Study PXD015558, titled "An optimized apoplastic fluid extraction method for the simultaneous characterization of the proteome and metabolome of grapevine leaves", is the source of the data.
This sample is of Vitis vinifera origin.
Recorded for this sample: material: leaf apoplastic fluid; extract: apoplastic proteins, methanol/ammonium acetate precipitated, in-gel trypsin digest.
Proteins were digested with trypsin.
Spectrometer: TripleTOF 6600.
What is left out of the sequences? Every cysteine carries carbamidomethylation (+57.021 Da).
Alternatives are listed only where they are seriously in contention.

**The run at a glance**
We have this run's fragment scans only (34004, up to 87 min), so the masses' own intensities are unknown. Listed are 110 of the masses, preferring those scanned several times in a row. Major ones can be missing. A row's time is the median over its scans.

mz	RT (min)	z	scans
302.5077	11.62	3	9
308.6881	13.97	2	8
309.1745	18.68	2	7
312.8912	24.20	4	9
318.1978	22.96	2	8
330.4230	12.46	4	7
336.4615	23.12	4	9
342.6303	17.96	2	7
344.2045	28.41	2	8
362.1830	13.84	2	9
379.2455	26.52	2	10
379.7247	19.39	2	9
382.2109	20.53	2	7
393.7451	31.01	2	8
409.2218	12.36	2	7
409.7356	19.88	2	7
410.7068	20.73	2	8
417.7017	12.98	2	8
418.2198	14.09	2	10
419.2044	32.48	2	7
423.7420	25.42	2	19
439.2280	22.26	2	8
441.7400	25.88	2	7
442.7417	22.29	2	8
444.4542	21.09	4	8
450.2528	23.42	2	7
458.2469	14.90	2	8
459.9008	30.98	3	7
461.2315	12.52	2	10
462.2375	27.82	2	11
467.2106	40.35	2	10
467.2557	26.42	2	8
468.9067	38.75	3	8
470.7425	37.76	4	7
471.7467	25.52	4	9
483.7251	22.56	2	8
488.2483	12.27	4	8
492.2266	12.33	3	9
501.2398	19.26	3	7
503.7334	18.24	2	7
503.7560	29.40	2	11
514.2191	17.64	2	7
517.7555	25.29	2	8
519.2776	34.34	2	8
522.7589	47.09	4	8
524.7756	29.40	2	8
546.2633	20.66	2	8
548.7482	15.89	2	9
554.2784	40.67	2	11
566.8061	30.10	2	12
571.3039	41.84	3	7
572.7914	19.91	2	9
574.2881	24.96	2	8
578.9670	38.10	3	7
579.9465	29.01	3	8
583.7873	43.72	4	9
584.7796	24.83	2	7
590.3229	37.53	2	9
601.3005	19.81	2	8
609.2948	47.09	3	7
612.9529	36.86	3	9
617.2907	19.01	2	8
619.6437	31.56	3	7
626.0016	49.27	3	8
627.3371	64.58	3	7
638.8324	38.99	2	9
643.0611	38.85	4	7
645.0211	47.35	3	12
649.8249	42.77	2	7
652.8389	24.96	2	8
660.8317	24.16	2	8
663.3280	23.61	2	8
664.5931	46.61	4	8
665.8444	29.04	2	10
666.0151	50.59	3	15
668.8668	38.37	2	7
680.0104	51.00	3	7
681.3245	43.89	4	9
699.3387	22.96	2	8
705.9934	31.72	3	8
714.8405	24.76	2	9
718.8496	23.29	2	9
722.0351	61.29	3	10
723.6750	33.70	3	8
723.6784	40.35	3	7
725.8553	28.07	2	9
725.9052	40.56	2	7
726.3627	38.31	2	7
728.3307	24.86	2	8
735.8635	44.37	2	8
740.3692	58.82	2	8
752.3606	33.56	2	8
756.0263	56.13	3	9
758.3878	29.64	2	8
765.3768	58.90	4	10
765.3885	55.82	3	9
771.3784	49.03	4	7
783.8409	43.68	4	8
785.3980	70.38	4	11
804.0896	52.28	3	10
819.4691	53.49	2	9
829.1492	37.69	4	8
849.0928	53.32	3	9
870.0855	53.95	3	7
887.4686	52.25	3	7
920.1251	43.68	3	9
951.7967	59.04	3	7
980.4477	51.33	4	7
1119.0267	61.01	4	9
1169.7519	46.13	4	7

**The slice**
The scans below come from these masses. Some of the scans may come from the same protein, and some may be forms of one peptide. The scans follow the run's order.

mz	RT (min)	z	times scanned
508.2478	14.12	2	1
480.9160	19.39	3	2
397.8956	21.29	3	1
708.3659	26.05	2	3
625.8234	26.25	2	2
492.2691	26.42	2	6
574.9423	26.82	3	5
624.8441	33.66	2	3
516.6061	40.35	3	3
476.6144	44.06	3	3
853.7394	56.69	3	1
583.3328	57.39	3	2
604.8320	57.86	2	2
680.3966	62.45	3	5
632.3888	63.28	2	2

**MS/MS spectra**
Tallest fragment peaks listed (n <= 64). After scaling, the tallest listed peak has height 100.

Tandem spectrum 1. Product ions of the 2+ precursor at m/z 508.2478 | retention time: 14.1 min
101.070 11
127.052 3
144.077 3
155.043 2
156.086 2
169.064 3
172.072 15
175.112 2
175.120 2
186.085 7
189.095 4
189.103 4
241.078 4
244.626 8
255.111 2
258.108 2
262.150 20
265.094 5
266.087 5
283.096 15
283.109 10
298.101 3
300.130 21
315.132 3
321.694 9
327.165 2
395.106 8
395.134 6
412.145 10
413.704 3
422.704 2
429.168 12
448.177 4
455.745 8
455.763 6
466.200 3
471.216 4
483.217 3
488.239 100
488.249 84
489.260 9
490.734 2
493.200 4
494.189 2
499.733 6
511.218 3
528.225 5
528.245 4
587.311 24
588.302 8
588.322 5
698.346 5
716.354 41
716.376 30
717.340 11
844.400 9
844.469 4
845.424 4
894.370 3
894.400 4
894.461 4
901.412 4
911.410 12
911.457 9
Putative peptide: NGQEVPESR
ID confidence: 0.99
From: Thioredoxin domain-containing protein (VitviT2T_016060, A0ABY9CQI0)
Ion assignments:
y1: 175.120
y2: 262.150
y4: 488.249
y4²⁺: 244.626
y5: 587.311
y6: 716.354
y7: 844.400
y7²⁺: 422.704
y8: 901.412
b2: 172.072
b3: 300.130
b4: 429.168
b5: 528.245
y4-NH3: 471.216
y6-H2O: 698.346
y7-H2O²⁺: 413.704
b2-NH3: 155.043
b3-NH3: 283.109
b4-NH3: 412.145
b5-NH3: 511.218
a2: 144.077
precursor-NH3²⁺: 499.733
GQ internal: 186.085
QE internal: 258.108
GQE internal: 315.132
Q immonium: 101.070
y4+i: 489.260
y5+i: 588.322

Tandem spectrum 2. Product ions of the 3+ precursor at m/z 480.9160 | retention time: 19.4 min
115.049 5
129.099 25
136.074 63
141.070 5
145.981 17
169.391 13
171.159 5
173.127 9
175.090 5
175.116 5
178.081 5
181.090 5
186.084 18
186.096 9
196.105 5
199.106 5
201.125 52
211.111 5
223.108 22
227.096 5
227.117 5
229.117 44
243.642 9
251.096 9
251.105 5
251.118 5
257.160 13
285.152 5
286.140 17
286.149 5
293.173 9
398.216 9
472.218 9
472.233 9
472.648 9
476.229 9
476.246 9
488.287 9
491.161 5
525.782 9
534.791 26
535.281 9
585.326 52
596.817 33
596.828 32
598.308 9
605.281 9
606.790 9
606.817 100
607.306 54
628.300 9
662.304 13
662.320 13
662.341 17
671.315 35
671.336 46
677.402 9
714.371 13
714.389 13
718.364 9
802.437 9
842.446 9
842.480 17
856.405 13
Putative peptide: VEGSPEKEPELAR
ID confidence: 0.99
From: Alpha-mannosidase (VvCHDp000251_2, A0A438JD18)
Ion assignments:
y1: 175.116
y4: 488.287
y5: 585.326
y5²⁺: 293.173
y6: 714.371
y7: 842.480
y9²⁺: 534.791
y11²⁺: 606.817
y12²⁺: 671.336
b2: 229.117
b3: 286.140
b8: 856.405
b11²⁺: 598.308
y9-H2O²⁺: 525.782
y12-H2O²⁺: 662.341
b2-H2O: 211.111
a2: 201.125

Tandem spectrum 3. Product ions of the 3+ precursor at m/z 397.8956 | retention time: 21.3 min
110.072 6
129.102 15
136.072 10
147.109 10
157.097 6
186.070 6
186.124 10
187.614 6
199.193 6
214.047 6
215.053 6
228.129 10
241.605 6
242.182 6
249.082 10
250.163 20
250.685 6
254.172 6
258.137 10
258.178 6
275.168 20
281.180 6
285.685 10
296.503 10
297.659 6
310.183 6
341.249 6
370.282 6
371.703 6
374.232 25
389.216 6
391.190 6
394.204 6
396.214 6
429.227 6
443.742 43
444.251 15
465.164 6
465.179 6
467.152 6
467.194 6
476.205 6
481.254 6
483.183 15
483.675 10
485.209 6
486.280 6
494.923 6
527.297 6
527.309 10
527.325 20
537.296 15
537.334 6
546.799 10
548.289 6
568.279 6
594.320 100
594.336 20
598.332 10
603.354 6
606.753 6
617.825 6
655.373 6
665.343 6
Putative peptide: VKGELAGYVQK
ID confidence: 0.99
From: Carboxypeptidase (SCPL50_1, A0A438JUI4)
Ion assignments:
y1: 147.109
y2: 275.168
y3: 374.232
y3²⁺: 187.614
y4: 537.296
y5: 594.320
y5²⁺: 297.659
y6: 665.343
y10²⁺: 546.799
b5: 527.325
b6: 598.332
b7: 655.373
y1-H2O: 129.102
y2-NH3: 258.137
b4-H2O: 396.214
YVQ internal: 391.190
Y immonium: 136.072

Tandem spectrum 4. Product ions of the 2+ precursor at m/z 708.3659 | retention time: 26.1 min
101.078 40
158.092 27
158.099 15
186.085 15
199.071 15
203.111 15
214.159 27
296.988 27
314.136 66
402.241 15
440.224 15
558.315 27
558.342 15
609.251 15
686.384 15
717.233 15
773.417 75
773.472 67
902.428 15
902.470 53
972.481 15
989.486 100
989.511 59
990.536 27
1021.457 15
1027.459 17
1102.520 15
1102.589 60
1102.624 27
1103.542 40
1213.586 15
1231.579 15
Putative peptide: NAQLSESQGVNLR
ID confidence: 0.99
From: Carboxypeptidase (SCPL50_1, A0A438JUI4)
Ion assignments:
y3: 402.241
y5: 558.342
y6: 686.384
y7: 773.417
y8: 902.470
y9: 989.511
y10: 1102.589
b2: 186.085
b3: 314.136
y9-NH3: 972.481
y11-NH3: 1213.586
a2: 158.092

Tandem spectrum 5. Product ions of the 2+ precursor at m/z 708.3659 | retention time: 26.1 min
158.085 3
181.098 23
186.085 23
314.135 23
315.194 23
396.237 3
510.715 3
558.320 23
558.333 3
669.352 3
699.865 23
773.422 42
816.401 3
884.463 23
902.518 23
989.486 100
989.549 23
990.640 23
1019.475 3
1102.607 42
The same precursor as scan 4 and at about the same time. Recurring here: that scan's b2, b3, y5, y7 and y10.
Putative peptide: NAQLSESQGVNLR
ID confidence: 0.90
From: Carboxypeptidase (SCPL50_1, A0A438JUI4)
Ion assignments:
y5: 558.333
y7: 773.422
y9: 989.486
y10: 1102.607
b2: 186.085
b3: 314.135
y6-NH3: 669.352
y8-H2O: 884.463
a2: 158.085
precursor-NH3²⁺: 699.865

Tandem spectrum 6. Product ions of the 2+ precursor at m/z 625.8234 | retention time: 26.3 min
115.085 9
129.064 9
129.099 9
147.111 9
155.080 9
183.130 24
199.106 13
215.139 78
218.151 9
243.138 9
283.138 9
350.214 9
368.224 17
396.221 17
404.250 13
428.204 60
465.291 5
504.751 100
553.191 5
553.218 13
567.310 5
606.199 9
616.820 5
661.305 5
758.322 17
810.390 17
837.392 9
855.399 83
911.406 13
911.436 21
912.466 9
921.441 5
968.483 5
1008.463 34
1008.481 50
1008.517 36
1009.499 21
Putative peptide: EIPTDQYSVAK
ID confidence: 0.90
From: Carboxypeptidase (SCPL50_1, A0A438JUI4)
Ion assignments:
y1: 147.111
y2: 218.151
y4: 404.250
y5: 567.310
y7: 810.390
y8: 911.436
y9: 1008.517
y9²⁺: 504.751
b2: 243.138
y1-H2O: 129.099
a2: 215.139
precursor-H2O²⁺: 616.820

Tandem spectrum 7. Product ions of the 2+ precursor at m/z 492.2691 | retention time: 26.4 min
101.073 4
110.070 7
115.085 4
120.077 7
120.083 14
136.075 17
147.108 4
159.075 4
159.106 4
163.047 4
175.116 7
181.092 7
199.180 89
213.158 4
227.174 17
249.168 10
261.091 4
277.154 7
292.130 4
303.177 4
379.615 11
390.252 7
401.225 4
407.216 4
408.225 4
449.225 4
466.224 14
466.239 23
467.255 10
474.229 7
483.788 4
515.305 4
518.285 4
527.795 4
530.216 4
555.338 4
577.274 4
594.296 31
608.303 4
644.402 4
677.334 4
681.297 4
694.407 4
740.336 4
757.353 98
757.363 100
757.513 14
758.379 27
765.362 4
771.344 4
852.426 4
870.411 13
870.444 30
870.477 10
Putative peptide: ILYQYGAR
ID confidence: 0.99
From: GDSL esterase/lipase (VvCHDh000640_10, A0A438CDP4)
Ion assignments:
y1: 175.116
y3: 303.177
y4: 466.239
y5: 594.296
y6: 757.363
y7: 870.444
b2: 227.174
y5-NH3: 577.274
y6-NH3: 740.336
a2: 199.180
LY internal: 277.154
YQ internal: 292.130
Q immonium: 101.073
Y immonium: 136.075
y6+i: 758.379

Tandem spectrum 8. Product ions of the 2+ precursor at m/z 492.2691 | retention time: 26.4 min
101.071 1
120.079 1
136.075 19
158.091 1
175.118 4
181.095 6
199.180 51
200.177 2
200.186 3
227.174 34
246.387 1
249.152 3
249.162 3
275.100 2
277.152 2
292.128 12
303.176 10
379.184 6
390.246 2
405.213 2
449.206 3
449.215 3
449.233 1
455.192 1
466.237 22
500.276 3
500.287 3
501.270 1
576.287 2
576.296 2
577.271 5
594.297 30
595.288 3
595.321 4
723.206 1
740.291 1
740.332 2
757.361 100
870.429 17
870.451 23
The same precursor as scan 7 and at about the same time. The peaks in common include that scan's b2, y1, y3, y4, y5, y6 and y7.
Putative peptide: ILYQYGAR
ID confidence: 0.99
From: GDSL esterase/lipase (VvCHDh000640_10, A0A438CDP4)
Ion assignments:
y1: 175.118
y3: 303.176
y4: 466.237
y5: 594.297
y6: 757.361
y6²⁺: 379.184
y7: 870.451
b2: 227.174
y1-NH3: 158.091
y4-NH3: 449.215
y5-NH3: 577.271
y6-NH3: 740.332
b4-H2O: 500.287
b4-NH3: 501.270
a2: 199.180
LY-CO internal: 249.162
LY internal: 277.152
YQ internal: 292.128
LYQ internal: 405.213
YQY internal: 455.192
Q immonium: 101.071
Y immonium: 136.075
a2+i: 200.186

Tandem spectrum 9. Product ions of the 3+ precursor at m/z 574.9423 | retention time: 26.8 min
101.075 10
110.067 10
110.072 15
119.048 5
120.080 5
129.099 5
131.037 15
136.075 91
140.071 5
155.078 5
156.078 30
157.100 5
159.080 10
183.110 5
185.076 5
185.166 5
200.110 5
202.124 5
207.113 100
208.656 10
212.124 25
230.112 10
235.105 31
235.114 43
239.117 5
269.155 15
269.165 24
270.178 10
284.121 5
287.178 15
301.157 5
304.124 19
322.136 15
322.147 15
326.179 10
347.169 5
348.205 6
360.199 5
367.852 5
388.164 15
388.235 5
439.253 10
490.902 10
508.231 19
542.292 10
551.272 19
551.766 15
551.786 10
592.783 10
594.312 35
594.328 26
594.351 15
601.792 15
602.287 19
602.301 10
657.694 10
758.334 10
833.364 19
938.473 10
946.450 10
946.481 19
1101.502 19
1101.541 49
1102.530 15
Putative peptide: AYSAQTPSDAHPIDIH
ID confidence: 0.90
From: GDSL esterase/lipase (VvCHDh000640_10, A0A438CDP4)
Ion assignments:
y1: 156.078
y2: 269.165
y5: 594.328
y10: 1101.541
y10²⁺: 551.272
y11²⁺: 601.792
b2: 235.105
b3: 322.136
y11-H2O²⁺: 592.783
b3-H2O: 304.124
a2: 207.113
SA internal: 159.080
QT internal: 230.112
AQT internal: 301.157
HPI internal: 348.205
PIDI internal: 439.253
H immonium: 110.072
Y immonium: 136.075
y10²⁺+i: 551.766
y11²⁺+i: 602.287
y11²⁺+i: 602.301
y10+i: 1102.530

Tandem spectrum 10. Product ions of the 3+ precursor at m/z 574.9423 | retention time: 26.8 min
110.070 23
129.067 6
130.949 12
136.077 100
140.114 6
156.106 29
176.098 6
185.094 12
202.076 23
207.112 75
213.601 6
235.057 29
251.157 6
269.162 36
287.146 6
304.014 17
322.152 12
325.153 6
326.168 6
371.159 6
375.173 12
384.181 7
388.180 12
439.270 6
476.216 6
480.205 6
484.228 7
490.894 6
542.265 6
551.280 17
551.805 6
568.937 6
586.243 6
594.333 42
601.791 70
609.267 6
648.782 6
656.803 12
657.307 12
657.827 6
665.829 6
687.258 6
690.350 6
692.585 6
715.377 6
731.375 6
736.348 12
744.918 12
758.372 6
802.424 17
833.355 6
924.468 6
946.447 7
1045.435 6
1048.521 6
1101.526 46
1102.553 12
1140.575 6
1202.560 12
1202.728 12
Same precursor as scan 9 and at about the same time. Recurring here: scan 9's y2, y5, y10, y10²⁺ and y11²⁺.
Putative peptide: AYSAQTPSDAHPIDIH
ID confidence: 0.99
From: GDSL esterase/lipase (VvCHDh000640_10, A0A438CDP4)
Ion assignments:
y2: 269.162
y3: 384.181
y5: 594.333
y6: 731.375
y7: 802.424
y10: 1101.526
y10²⁺: 551.280
y11: 1202.560
y11²⁺: 601.791
y12²⁺: 665.829
b3: 322.152
y10-H2O²⁺: 542.265
y12-H2O²⁺: 656.803
y12-NH3²⁺: 657.307
y14-NH3²⁺: 736.348
b4-H2O: 375.173
a2: 207.112
precursor-H2O³⁺: 568.937
PS internal: 185.094
PID internal: 326.168
PSDA internal: 371.159
SAQT internal: 388.180
H immonium: 110.070
Y immonium: 136.077

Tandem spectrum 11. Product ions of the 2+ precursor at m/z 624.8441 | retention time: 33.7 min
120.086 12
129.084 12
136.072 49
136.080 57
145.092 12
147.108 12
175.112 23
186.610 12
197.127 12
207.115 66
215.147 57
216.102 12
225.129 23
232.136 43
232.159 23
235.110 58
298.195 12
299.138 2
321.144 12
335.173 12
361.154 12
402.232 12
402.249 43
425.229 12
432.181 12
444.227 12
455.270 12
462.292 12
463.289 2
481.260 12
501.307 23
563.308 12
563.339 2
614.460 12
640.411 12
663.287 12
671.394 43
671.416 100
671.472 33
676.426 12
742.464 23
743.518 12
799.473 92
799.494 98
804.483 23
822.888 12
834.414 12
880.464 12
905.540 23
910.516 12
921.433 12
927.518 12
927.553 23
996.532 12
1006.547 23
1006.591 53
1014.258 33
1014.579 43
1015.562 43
Putative peptide: AYSQGAGLVGLGR
ID confidence: 0.90
From: Peptidase A1 domain-containing protein (VitviT2T_009775, A0ABY9C5U8)
Ion assignments:
y1: 175.112
y2: 232.136
y4: 402.249
y5: 501.307
y7: 671.416
y8: 742.464
y9: 799.473
y10: 927.553
y11: 1014.579
b2: 235.110
y10-NH3: 910.516
y11-H2O: 996.532
b4-H2O: 432.181
a2: 207.115

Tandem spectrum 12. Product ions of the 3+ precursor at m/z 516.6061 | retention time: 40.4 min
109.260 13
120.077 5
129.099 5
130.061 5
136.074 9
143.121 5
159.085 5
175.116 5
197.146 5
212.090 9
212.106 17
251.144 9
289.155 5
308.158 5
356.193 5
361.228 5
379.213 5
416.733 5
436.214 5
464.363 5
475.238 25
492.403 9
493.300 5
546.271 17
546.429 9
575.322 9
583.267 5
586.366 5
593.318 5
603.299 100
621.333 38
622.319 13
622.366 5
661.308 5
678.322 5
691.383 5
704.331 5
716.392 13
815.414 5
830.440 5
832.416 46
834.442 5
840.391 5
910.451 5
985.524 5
Putative peptide: HLQLEPNLGAWNR
ID confidence: 0.99
From: Carboxypeptidase (SCPL50_1, A0A438JUI4)
Ion assignments:
y1: 175.116
y2: 289.155
y3: 475.238
y4: 546.271
y5: 603.299
y6: 716.392
y7: 830.440
b2: 251.144
b3: 379.213
b5: 621.333
b7: 832.416
b7²⁺: 416.733
y8-NH3: 910.451
b7-NH3: 815.414
b9-NH3: 985.524
b12-H2O²⁺: 678.322
PN internal: 212.106
NLGA internal: 356.193

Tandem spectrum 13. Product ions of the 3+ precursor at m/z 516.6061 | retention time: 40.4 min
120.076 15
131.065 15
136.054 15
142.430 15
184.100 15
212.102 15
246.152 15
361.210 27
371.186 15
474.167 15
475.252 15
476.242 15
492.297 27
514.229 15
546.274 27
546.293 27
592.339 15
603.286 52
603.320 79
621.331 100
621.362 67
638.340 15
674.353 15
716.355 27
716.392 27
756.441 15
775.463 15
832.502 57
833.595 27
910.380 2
The same precursor as scan 12 and at about the same time. The peaks in common include scan 12's b5, y4, y5 and y6.
Putative peptide: HLQLEPNLGAWNR
ID confidence: 0.99
From: Carboxypeptidase (SCPL50_1, A0A438JUI4)
Ion assignments:
y3: 475.252
y4: 546.274
y5: 603.286
y6: 716.392
b4: 492.297
b5: 621.331
b3-H2O: 361.210
b5-H2O: 603.320
PN internal: 212.102
QLE internal: 371.186

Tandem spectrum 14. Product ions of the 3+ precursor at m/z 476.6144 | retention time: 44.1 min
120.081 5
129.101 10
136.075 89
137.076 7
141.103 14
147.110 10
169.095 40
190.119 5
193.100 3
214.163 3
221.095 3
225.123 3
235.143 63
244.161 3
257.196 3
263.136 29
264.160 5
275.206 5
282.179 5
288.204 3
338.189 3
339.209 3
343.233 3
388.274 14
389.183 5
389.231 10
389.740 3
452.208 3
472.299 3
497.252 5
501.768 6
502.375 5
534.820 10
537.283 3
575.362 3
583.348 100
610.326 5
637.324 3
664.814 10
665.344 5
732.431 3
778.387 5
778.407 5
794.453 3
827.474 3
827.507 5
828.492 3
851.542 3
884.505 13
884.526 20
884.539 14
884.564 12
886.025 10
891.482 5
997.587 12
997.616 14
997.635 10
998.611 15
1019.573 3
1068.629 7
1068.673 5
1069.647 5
Putative peptide: YVPAIGYYILKK
ID confidence: 0.99
From: Carboxypeptidase (SCPL50_1, A0A438JUI4)
Ion assignments:
y1: 147.110
y2: 275.206
y3: 388.274
y6: 827.507
y7: 884.526
y8: 997.616
y9: 1068.629
y9²⁺: 534.820
y10²⁺: 583.348
y10³⁺: 389.231
b2: 263.136
y1-H2O: 129.101
y2-H2O: 257.196
a2: 235.143
PA-CO internal: 141.103
PA internal: 169.095
PAI internal: 282.179
Y immonium: 136.075
Y immonium+i: 137.076
y8+i: 998.611
y9+i: 1069.647

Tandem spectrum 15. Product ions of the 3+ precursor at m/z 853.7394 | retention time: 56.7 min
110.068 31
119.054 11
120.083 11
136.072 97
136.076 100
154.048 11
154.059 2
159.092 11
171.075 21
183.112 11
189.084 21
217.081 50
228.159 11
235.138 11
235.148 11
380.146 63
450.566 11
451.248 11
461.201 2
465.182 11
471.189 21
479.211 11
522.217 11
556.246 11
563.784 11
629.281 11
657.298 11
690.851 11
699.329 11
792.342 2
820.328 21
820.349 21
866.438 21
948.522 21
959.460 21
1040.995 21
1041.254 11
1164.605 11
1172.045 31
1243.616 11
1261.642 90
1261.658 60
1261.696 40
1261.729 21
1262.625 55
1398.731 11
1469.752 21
Putative peptide: SEYVYWDFAHPSEATNVIFAGR
ID confidence: 0.90
From: GDSL esterase/lipase (VvCHDh000640_10, A0A438CDP4)
Ion assignments:
y9: 948.522
y11: 1164.605
y12: 1261.658
y13: 1398.731
y14: 1469.752
y16²⁺: 866.438
y17²⁺: 959.460
y18²⁺: 1040.995
y20²⁺: 1172.045
b2: 217.081
b3: 380.146
b4: 479.211
y12-H2O: 1243.616
y13-H2O²⁺: 690.851
b4-H2O: 461.201
a2: 189.084
YWD internal: 465.182
H immonium: 110.068
F immonium: 120.083
Y immonium: 136.076
W immonium: 159.092

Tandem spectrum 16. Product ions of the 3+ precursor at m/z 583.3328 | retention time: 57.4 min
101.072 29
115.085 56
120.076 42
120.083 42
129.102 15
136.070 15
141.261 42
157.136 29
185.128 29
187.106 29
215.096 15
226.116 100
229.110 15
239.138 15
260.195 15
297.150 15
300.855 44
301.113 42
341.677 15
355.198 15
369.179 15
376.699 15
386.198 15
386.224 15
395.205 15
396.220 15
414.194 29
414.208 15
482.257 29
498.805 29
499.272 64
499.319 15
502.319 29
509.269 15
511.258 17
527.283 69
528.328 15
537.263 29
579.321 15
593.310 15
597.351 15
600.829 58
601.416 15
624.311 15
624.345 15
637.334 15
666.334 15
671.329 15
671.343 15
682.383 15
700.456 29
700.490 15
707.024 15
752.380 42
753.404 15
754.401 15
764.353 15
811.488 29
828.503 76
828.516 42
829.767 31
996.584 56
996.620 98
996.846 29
Putative peptide: IANDLPQPAQVVELLK
ID confidence: 0.90
From: glucan endo-1,3-beta-D-glucosidase (VvCHDp000346_10, A0A438H660)
Ion assignments:
y2: 260.195
y4: 502.319
y6: 700.456
y7: 828.516
y9: 996.620
y9²⁺: 498.805
b2: 185.128
b4: 414.194
b5: 527.283
b6: 624.345
b7: 752.380
y1-H2O: 129.102
y7-NH3: 811.488
b5-H2O: 509.269
a2: 157.136
a4: 386.198
QPA internal: 297.150
AND internal: 301.113
PAQV internal: 396.220
Q immonium: 101.072

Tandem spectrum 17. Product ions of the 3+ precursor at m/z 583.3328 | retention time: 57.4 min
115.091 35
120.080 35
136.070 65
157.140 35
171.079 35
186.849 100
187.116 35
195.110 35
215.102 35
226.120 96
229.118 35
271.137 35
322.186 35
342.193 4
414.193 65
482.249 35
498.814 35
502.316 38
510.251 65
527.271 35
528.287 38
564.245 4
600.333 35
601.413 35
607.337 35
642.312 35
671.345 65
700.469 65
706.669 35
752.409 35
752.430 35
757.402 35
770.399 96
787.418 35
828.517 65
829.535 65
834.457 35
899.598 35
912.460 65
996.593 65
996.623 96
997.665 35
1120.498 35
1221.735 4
Same precursor as scan 16 and at about the same time. Shared peaks include that scan's b4, b5, y4, y6, y7, y9 and y9²⁺.
Putative peptide: IANDLPQPAQVVELLK
ID confidence: 0.90
From: glucan endo-1,3-beta-D-glucosidase (VvCHDp000346_10, A0A438H660)
Ion assignments:
y4: 502.316
y5: 601.413
y6: 700.469
y7: 828.517
y8: 899.598
y9: 996.623
y9²⁺: 498.814
y11: 1221.735
b4: 414.193
b5: 527.271
b7: 752.409
b5-NH3: 510.251
b6-NH3: 607.337
a2: 157.140

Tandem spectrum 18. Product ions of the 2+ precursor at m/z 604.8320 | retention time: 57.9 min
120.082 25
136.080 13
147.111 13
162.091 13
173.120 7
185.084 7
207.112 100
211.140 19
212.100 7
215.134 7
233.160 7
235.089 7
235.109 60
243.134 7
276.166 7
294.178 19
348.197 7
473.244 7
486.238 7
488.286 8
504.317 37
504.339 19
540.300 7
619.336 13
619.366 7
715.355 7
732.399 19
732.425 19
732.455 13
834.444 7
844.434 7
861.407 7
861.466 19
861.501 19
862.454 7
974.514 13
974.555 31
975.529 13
Putative peptide: SFIELDPLFK
ID confidence: 0.99
From: Carboxypeptidase (SCPL50_1, A0A438JUI4)
Ion assignments:
y1: 147.111
y2: 294.178
y4: 504.317
y5: 619.336
y6: 732.425
y7: 861.466
y8: 974.555
b2: 235.109
b3: 348.197
y2-H2O: 276.166
y7-NH3: 844.434
a2: 207.112
PL internal: 211.140
IE-CO internal: 215.134
IE internal: 243.134
DPLF internal: 473.244
F immonium: 120.082

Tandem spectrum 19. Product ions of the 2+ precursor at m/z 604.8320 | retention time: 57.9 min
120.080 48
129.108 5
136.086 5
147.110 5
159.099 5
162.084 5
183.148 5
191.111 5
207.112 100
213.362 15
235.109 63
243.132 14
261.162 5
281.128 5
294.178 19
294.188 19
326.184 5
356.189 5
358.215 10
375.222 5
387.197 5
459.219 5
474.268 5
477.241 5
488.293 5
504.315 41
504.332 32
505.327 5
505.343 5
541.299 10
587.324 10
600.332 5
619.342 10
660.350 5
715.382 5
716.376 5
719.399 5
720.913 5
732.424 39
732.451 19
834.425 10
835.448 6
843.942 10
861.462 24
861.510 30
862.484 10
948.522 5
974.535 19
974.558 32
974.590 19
The same precursor as scan 18 and at about the same time. The peaks in common include that scan's b2, y1, y2, y4, y5, y6, y7 and y8.
Putative peptide: SFIELDPLFK
ID confidence: 0.99
From: Carboxypeptidase (SCPL50_1, A0A438JUI4)
Ion assignments:
y1: 147.110
y2: 294.178
y4: 504.315
y5: 619.342
y6: 732.424
y7: 861.462
y8: 974.558
b2: 235.109
b4: 477.241
y6-NH3: 715.382
b4-H2O: 459.219
a2: 207.112
IE internal: 243.132
FI internal: 261.162
PLF internal: 358.215
F immonium: 120.080
y4+i: 505.327

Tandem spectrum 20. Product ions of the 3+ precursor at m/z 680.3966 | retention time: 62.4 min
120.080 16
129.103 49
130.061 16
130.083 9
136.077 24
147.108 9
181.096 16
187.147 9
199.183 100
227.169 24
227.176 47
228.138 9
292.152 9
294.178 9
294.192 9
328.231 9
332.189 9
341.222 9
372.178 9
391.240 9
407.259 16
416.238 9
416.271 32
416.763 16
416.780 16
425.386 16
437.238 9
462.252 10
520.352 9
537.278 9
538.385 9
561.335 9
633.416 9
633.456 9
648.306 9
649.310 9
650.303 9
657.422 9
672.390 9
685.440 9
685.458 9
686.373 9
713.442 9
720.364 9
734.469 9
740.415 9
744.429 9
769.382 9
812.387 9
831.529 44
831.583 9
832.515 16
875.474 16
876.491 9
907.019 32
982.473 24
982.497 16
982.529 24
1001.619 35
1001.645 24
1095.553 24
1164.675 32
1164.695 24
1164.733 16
Putative peptide: LIEEYKVYGLPTLILFK
ID confidence: 0.99
From: Thioredoxin domain-containing protein (VitviT2T_016060, A0ABY9CQI0)
Ion assignments:
y1: 147.108
y2: 294.178
y3: 407.259
y4: 520.352
y5: 633.416
y6: 734.469
y7: 831.529
y7²⁺: 416.271
y9: 1001.645
y10: 1164.695
y15²⁺: 907.019
b2: 227.176
b5: 648.306
b7: 875.474
b9: 1095.553
y1-H2O: 129.103
y1-NH3: 130.083
a2: 199.183
a3: 328.231
IEE internal: 372.178
F immonium: 120.080
Y immonium: 136.077
b7+i: 876.491

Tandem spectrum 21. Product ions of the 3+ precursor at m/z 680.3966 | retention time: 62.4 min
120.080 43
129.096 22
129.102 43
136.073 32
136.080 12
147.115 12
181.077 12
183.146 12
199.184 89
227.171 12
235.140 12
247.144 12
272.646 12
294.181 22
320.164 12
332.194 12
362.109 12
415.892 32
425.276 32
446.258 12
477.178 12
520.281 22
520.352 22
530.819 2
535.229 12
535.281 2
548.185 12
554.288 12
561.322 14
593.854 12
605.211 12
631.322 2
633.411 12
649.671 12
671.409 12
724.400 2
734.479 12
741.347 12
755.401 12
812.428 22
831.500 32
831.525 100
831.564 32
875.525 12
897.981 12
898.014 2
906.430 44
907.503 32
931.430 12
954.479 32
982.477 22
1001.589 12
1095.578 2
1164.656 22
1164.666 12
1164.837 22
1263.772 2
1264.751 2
The same precursor as scan 20 and at about the same time. Recurring here: scan 20's b2, b9, y2, y4, y5, y6 and y7.
Putative peptide: LIEEYKVYGLPTLILFK
ID confidence: 0.99
From: Thioredoxin domain-containing protein (VitviT2T_016060, A0ABY9CQI0)
Ion assignments:
y1: 147.115
y2: 294.181
y4: 520.352
y5: 633.411
y6: 734.479
y7: 831.525
y10: 1164.666
y11: 1263.772
b2: 227.171
b9: 1095.578
y1-H2O: 129.102
y15-H2O²⁺: 898.014
a2: 199.184
VYG internal: 320.164
LPTL internal: 425.276
EYKV internal: 520.281
YKVY internal: 554.288
F immonium: 120.080
Y immonium: 136.073

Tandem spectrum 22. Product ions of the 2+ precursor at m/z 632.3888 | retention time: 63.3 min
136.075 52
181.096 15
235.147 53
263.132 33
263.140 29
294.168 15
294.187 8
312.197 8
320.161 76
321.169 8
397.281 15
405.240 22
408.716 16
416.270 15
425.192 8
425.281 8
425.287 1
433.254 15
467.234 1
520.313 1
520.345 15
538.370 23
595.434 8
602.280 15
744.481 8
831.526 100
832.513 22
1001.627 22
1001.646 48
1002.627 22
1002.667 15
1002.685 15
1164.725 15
Compared with scan 20, the neutral mass is about 775.40 Da lighter. Shared peaks include scan 20's y4, y7, y7²⁺ and y9.
Putative peptide: VYGLPTLILFK
ID confidence: 0.99
From: Thioredoxin domain-containing protein (VitviT2T_016060, A0ABY9CQI0)
Ion assignments:
y2: 294.187
y4: 520.345
y7: 831.526
y7²⁺: 416.270
y9: 1001.646
y10: 1164.725
b2: 263.140
b3: 320.161
b4: 433.254
a2: 235.147
LPT internal: 312.197
LPTL internal: 425.281
PTLIL internal: 538.370
Y immonium: 136.075
b3+i: 321.169

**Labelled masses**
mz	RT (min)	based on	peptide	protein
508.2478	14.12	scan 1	NGQEVPESR	Thioredoxin domain-containing protein (A0ABY9CQI0)
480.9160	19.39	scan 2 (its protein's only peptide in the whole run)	VEGSPEKEPELAR	Alpha-mannosidase (A0A438JD18) (rests on one peptide)
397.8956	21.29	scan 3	VKGELAGYVQK	Carboxypeptidase (A0A438JUI4)
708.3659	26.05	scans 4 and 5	NAQLSESQGVNLR	Carboxypeptidase (A0A438JUI4)
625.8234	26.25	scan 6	EIPTDQYSVAK	Carboxypeptidase (A0A438JUI4)
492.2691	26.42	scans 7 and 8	ILYQYGAR	GDSL esterase/lipase (A0A438CDP4)
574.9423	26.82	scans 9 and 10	AYSAQTPSDAHPIDIH	GDSL esterase/lipase (A0A438CDP4)
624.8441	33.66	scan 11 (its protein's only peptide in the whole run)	AYSQGAGLVGLGR	Peptidase A1 domain-containing protein (A0ABY9C5U8) (rests on one peptide)
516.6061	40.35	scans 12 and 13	HLQLEPNLGAWNR	Carboxypeptidase (A0A438JUI4)
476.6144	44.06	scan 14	YVPAIGYYILKK	Carboxypeptidase (A0A438JUI4)
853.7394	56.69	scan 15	SEYVYWDFAHPSEATNVIFAGR	GDSL esterase/lipase (A0A438CDP4)
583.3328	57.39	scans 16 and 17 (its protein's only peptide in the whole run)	IANDLPQPAQVVELLK	glucan endo-1,3-beta-D-glucosidase (A0A438H660) (rests on one peptide)
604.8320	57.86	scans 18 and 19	SFIELDPLFK	Carboxypeptidase (A0A438JUI4)
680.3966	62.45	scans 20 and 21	LIEEYKVYGLPTLILFK	Thioredoxin domain-containing protein (A0ABY9CQI0)
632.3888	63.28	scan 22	VYGLPTLILFK	Thioredoxin domain-containing protein (A0ABY9CQI0)

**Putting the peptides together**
- Scans 1, 20, 21 and 22: 3 peptides of Thioredoxin domain-containing protein (VitviT2T_016060, A0ABY9CQI0). These scans cover residues 127-152 of its 354 residues.
- Scans 3, 4, 5, 6, 12, 13, 14, 18 and 19: 6 peptides of Carboxypeptidase (SCPL50_1, A0A438JUI4). These scans cover residues 102-114, 137-147, 155-164, 179-203 and 386-396 of its 453 residues.
- Scans 7, 8, 9, 10 and 15: 3 peptides of GDSL esterase/lipase (VvCHDh000640_10, A0A438CDP4). These scans cover residues 255-262 and 366-403 of its 408 residues.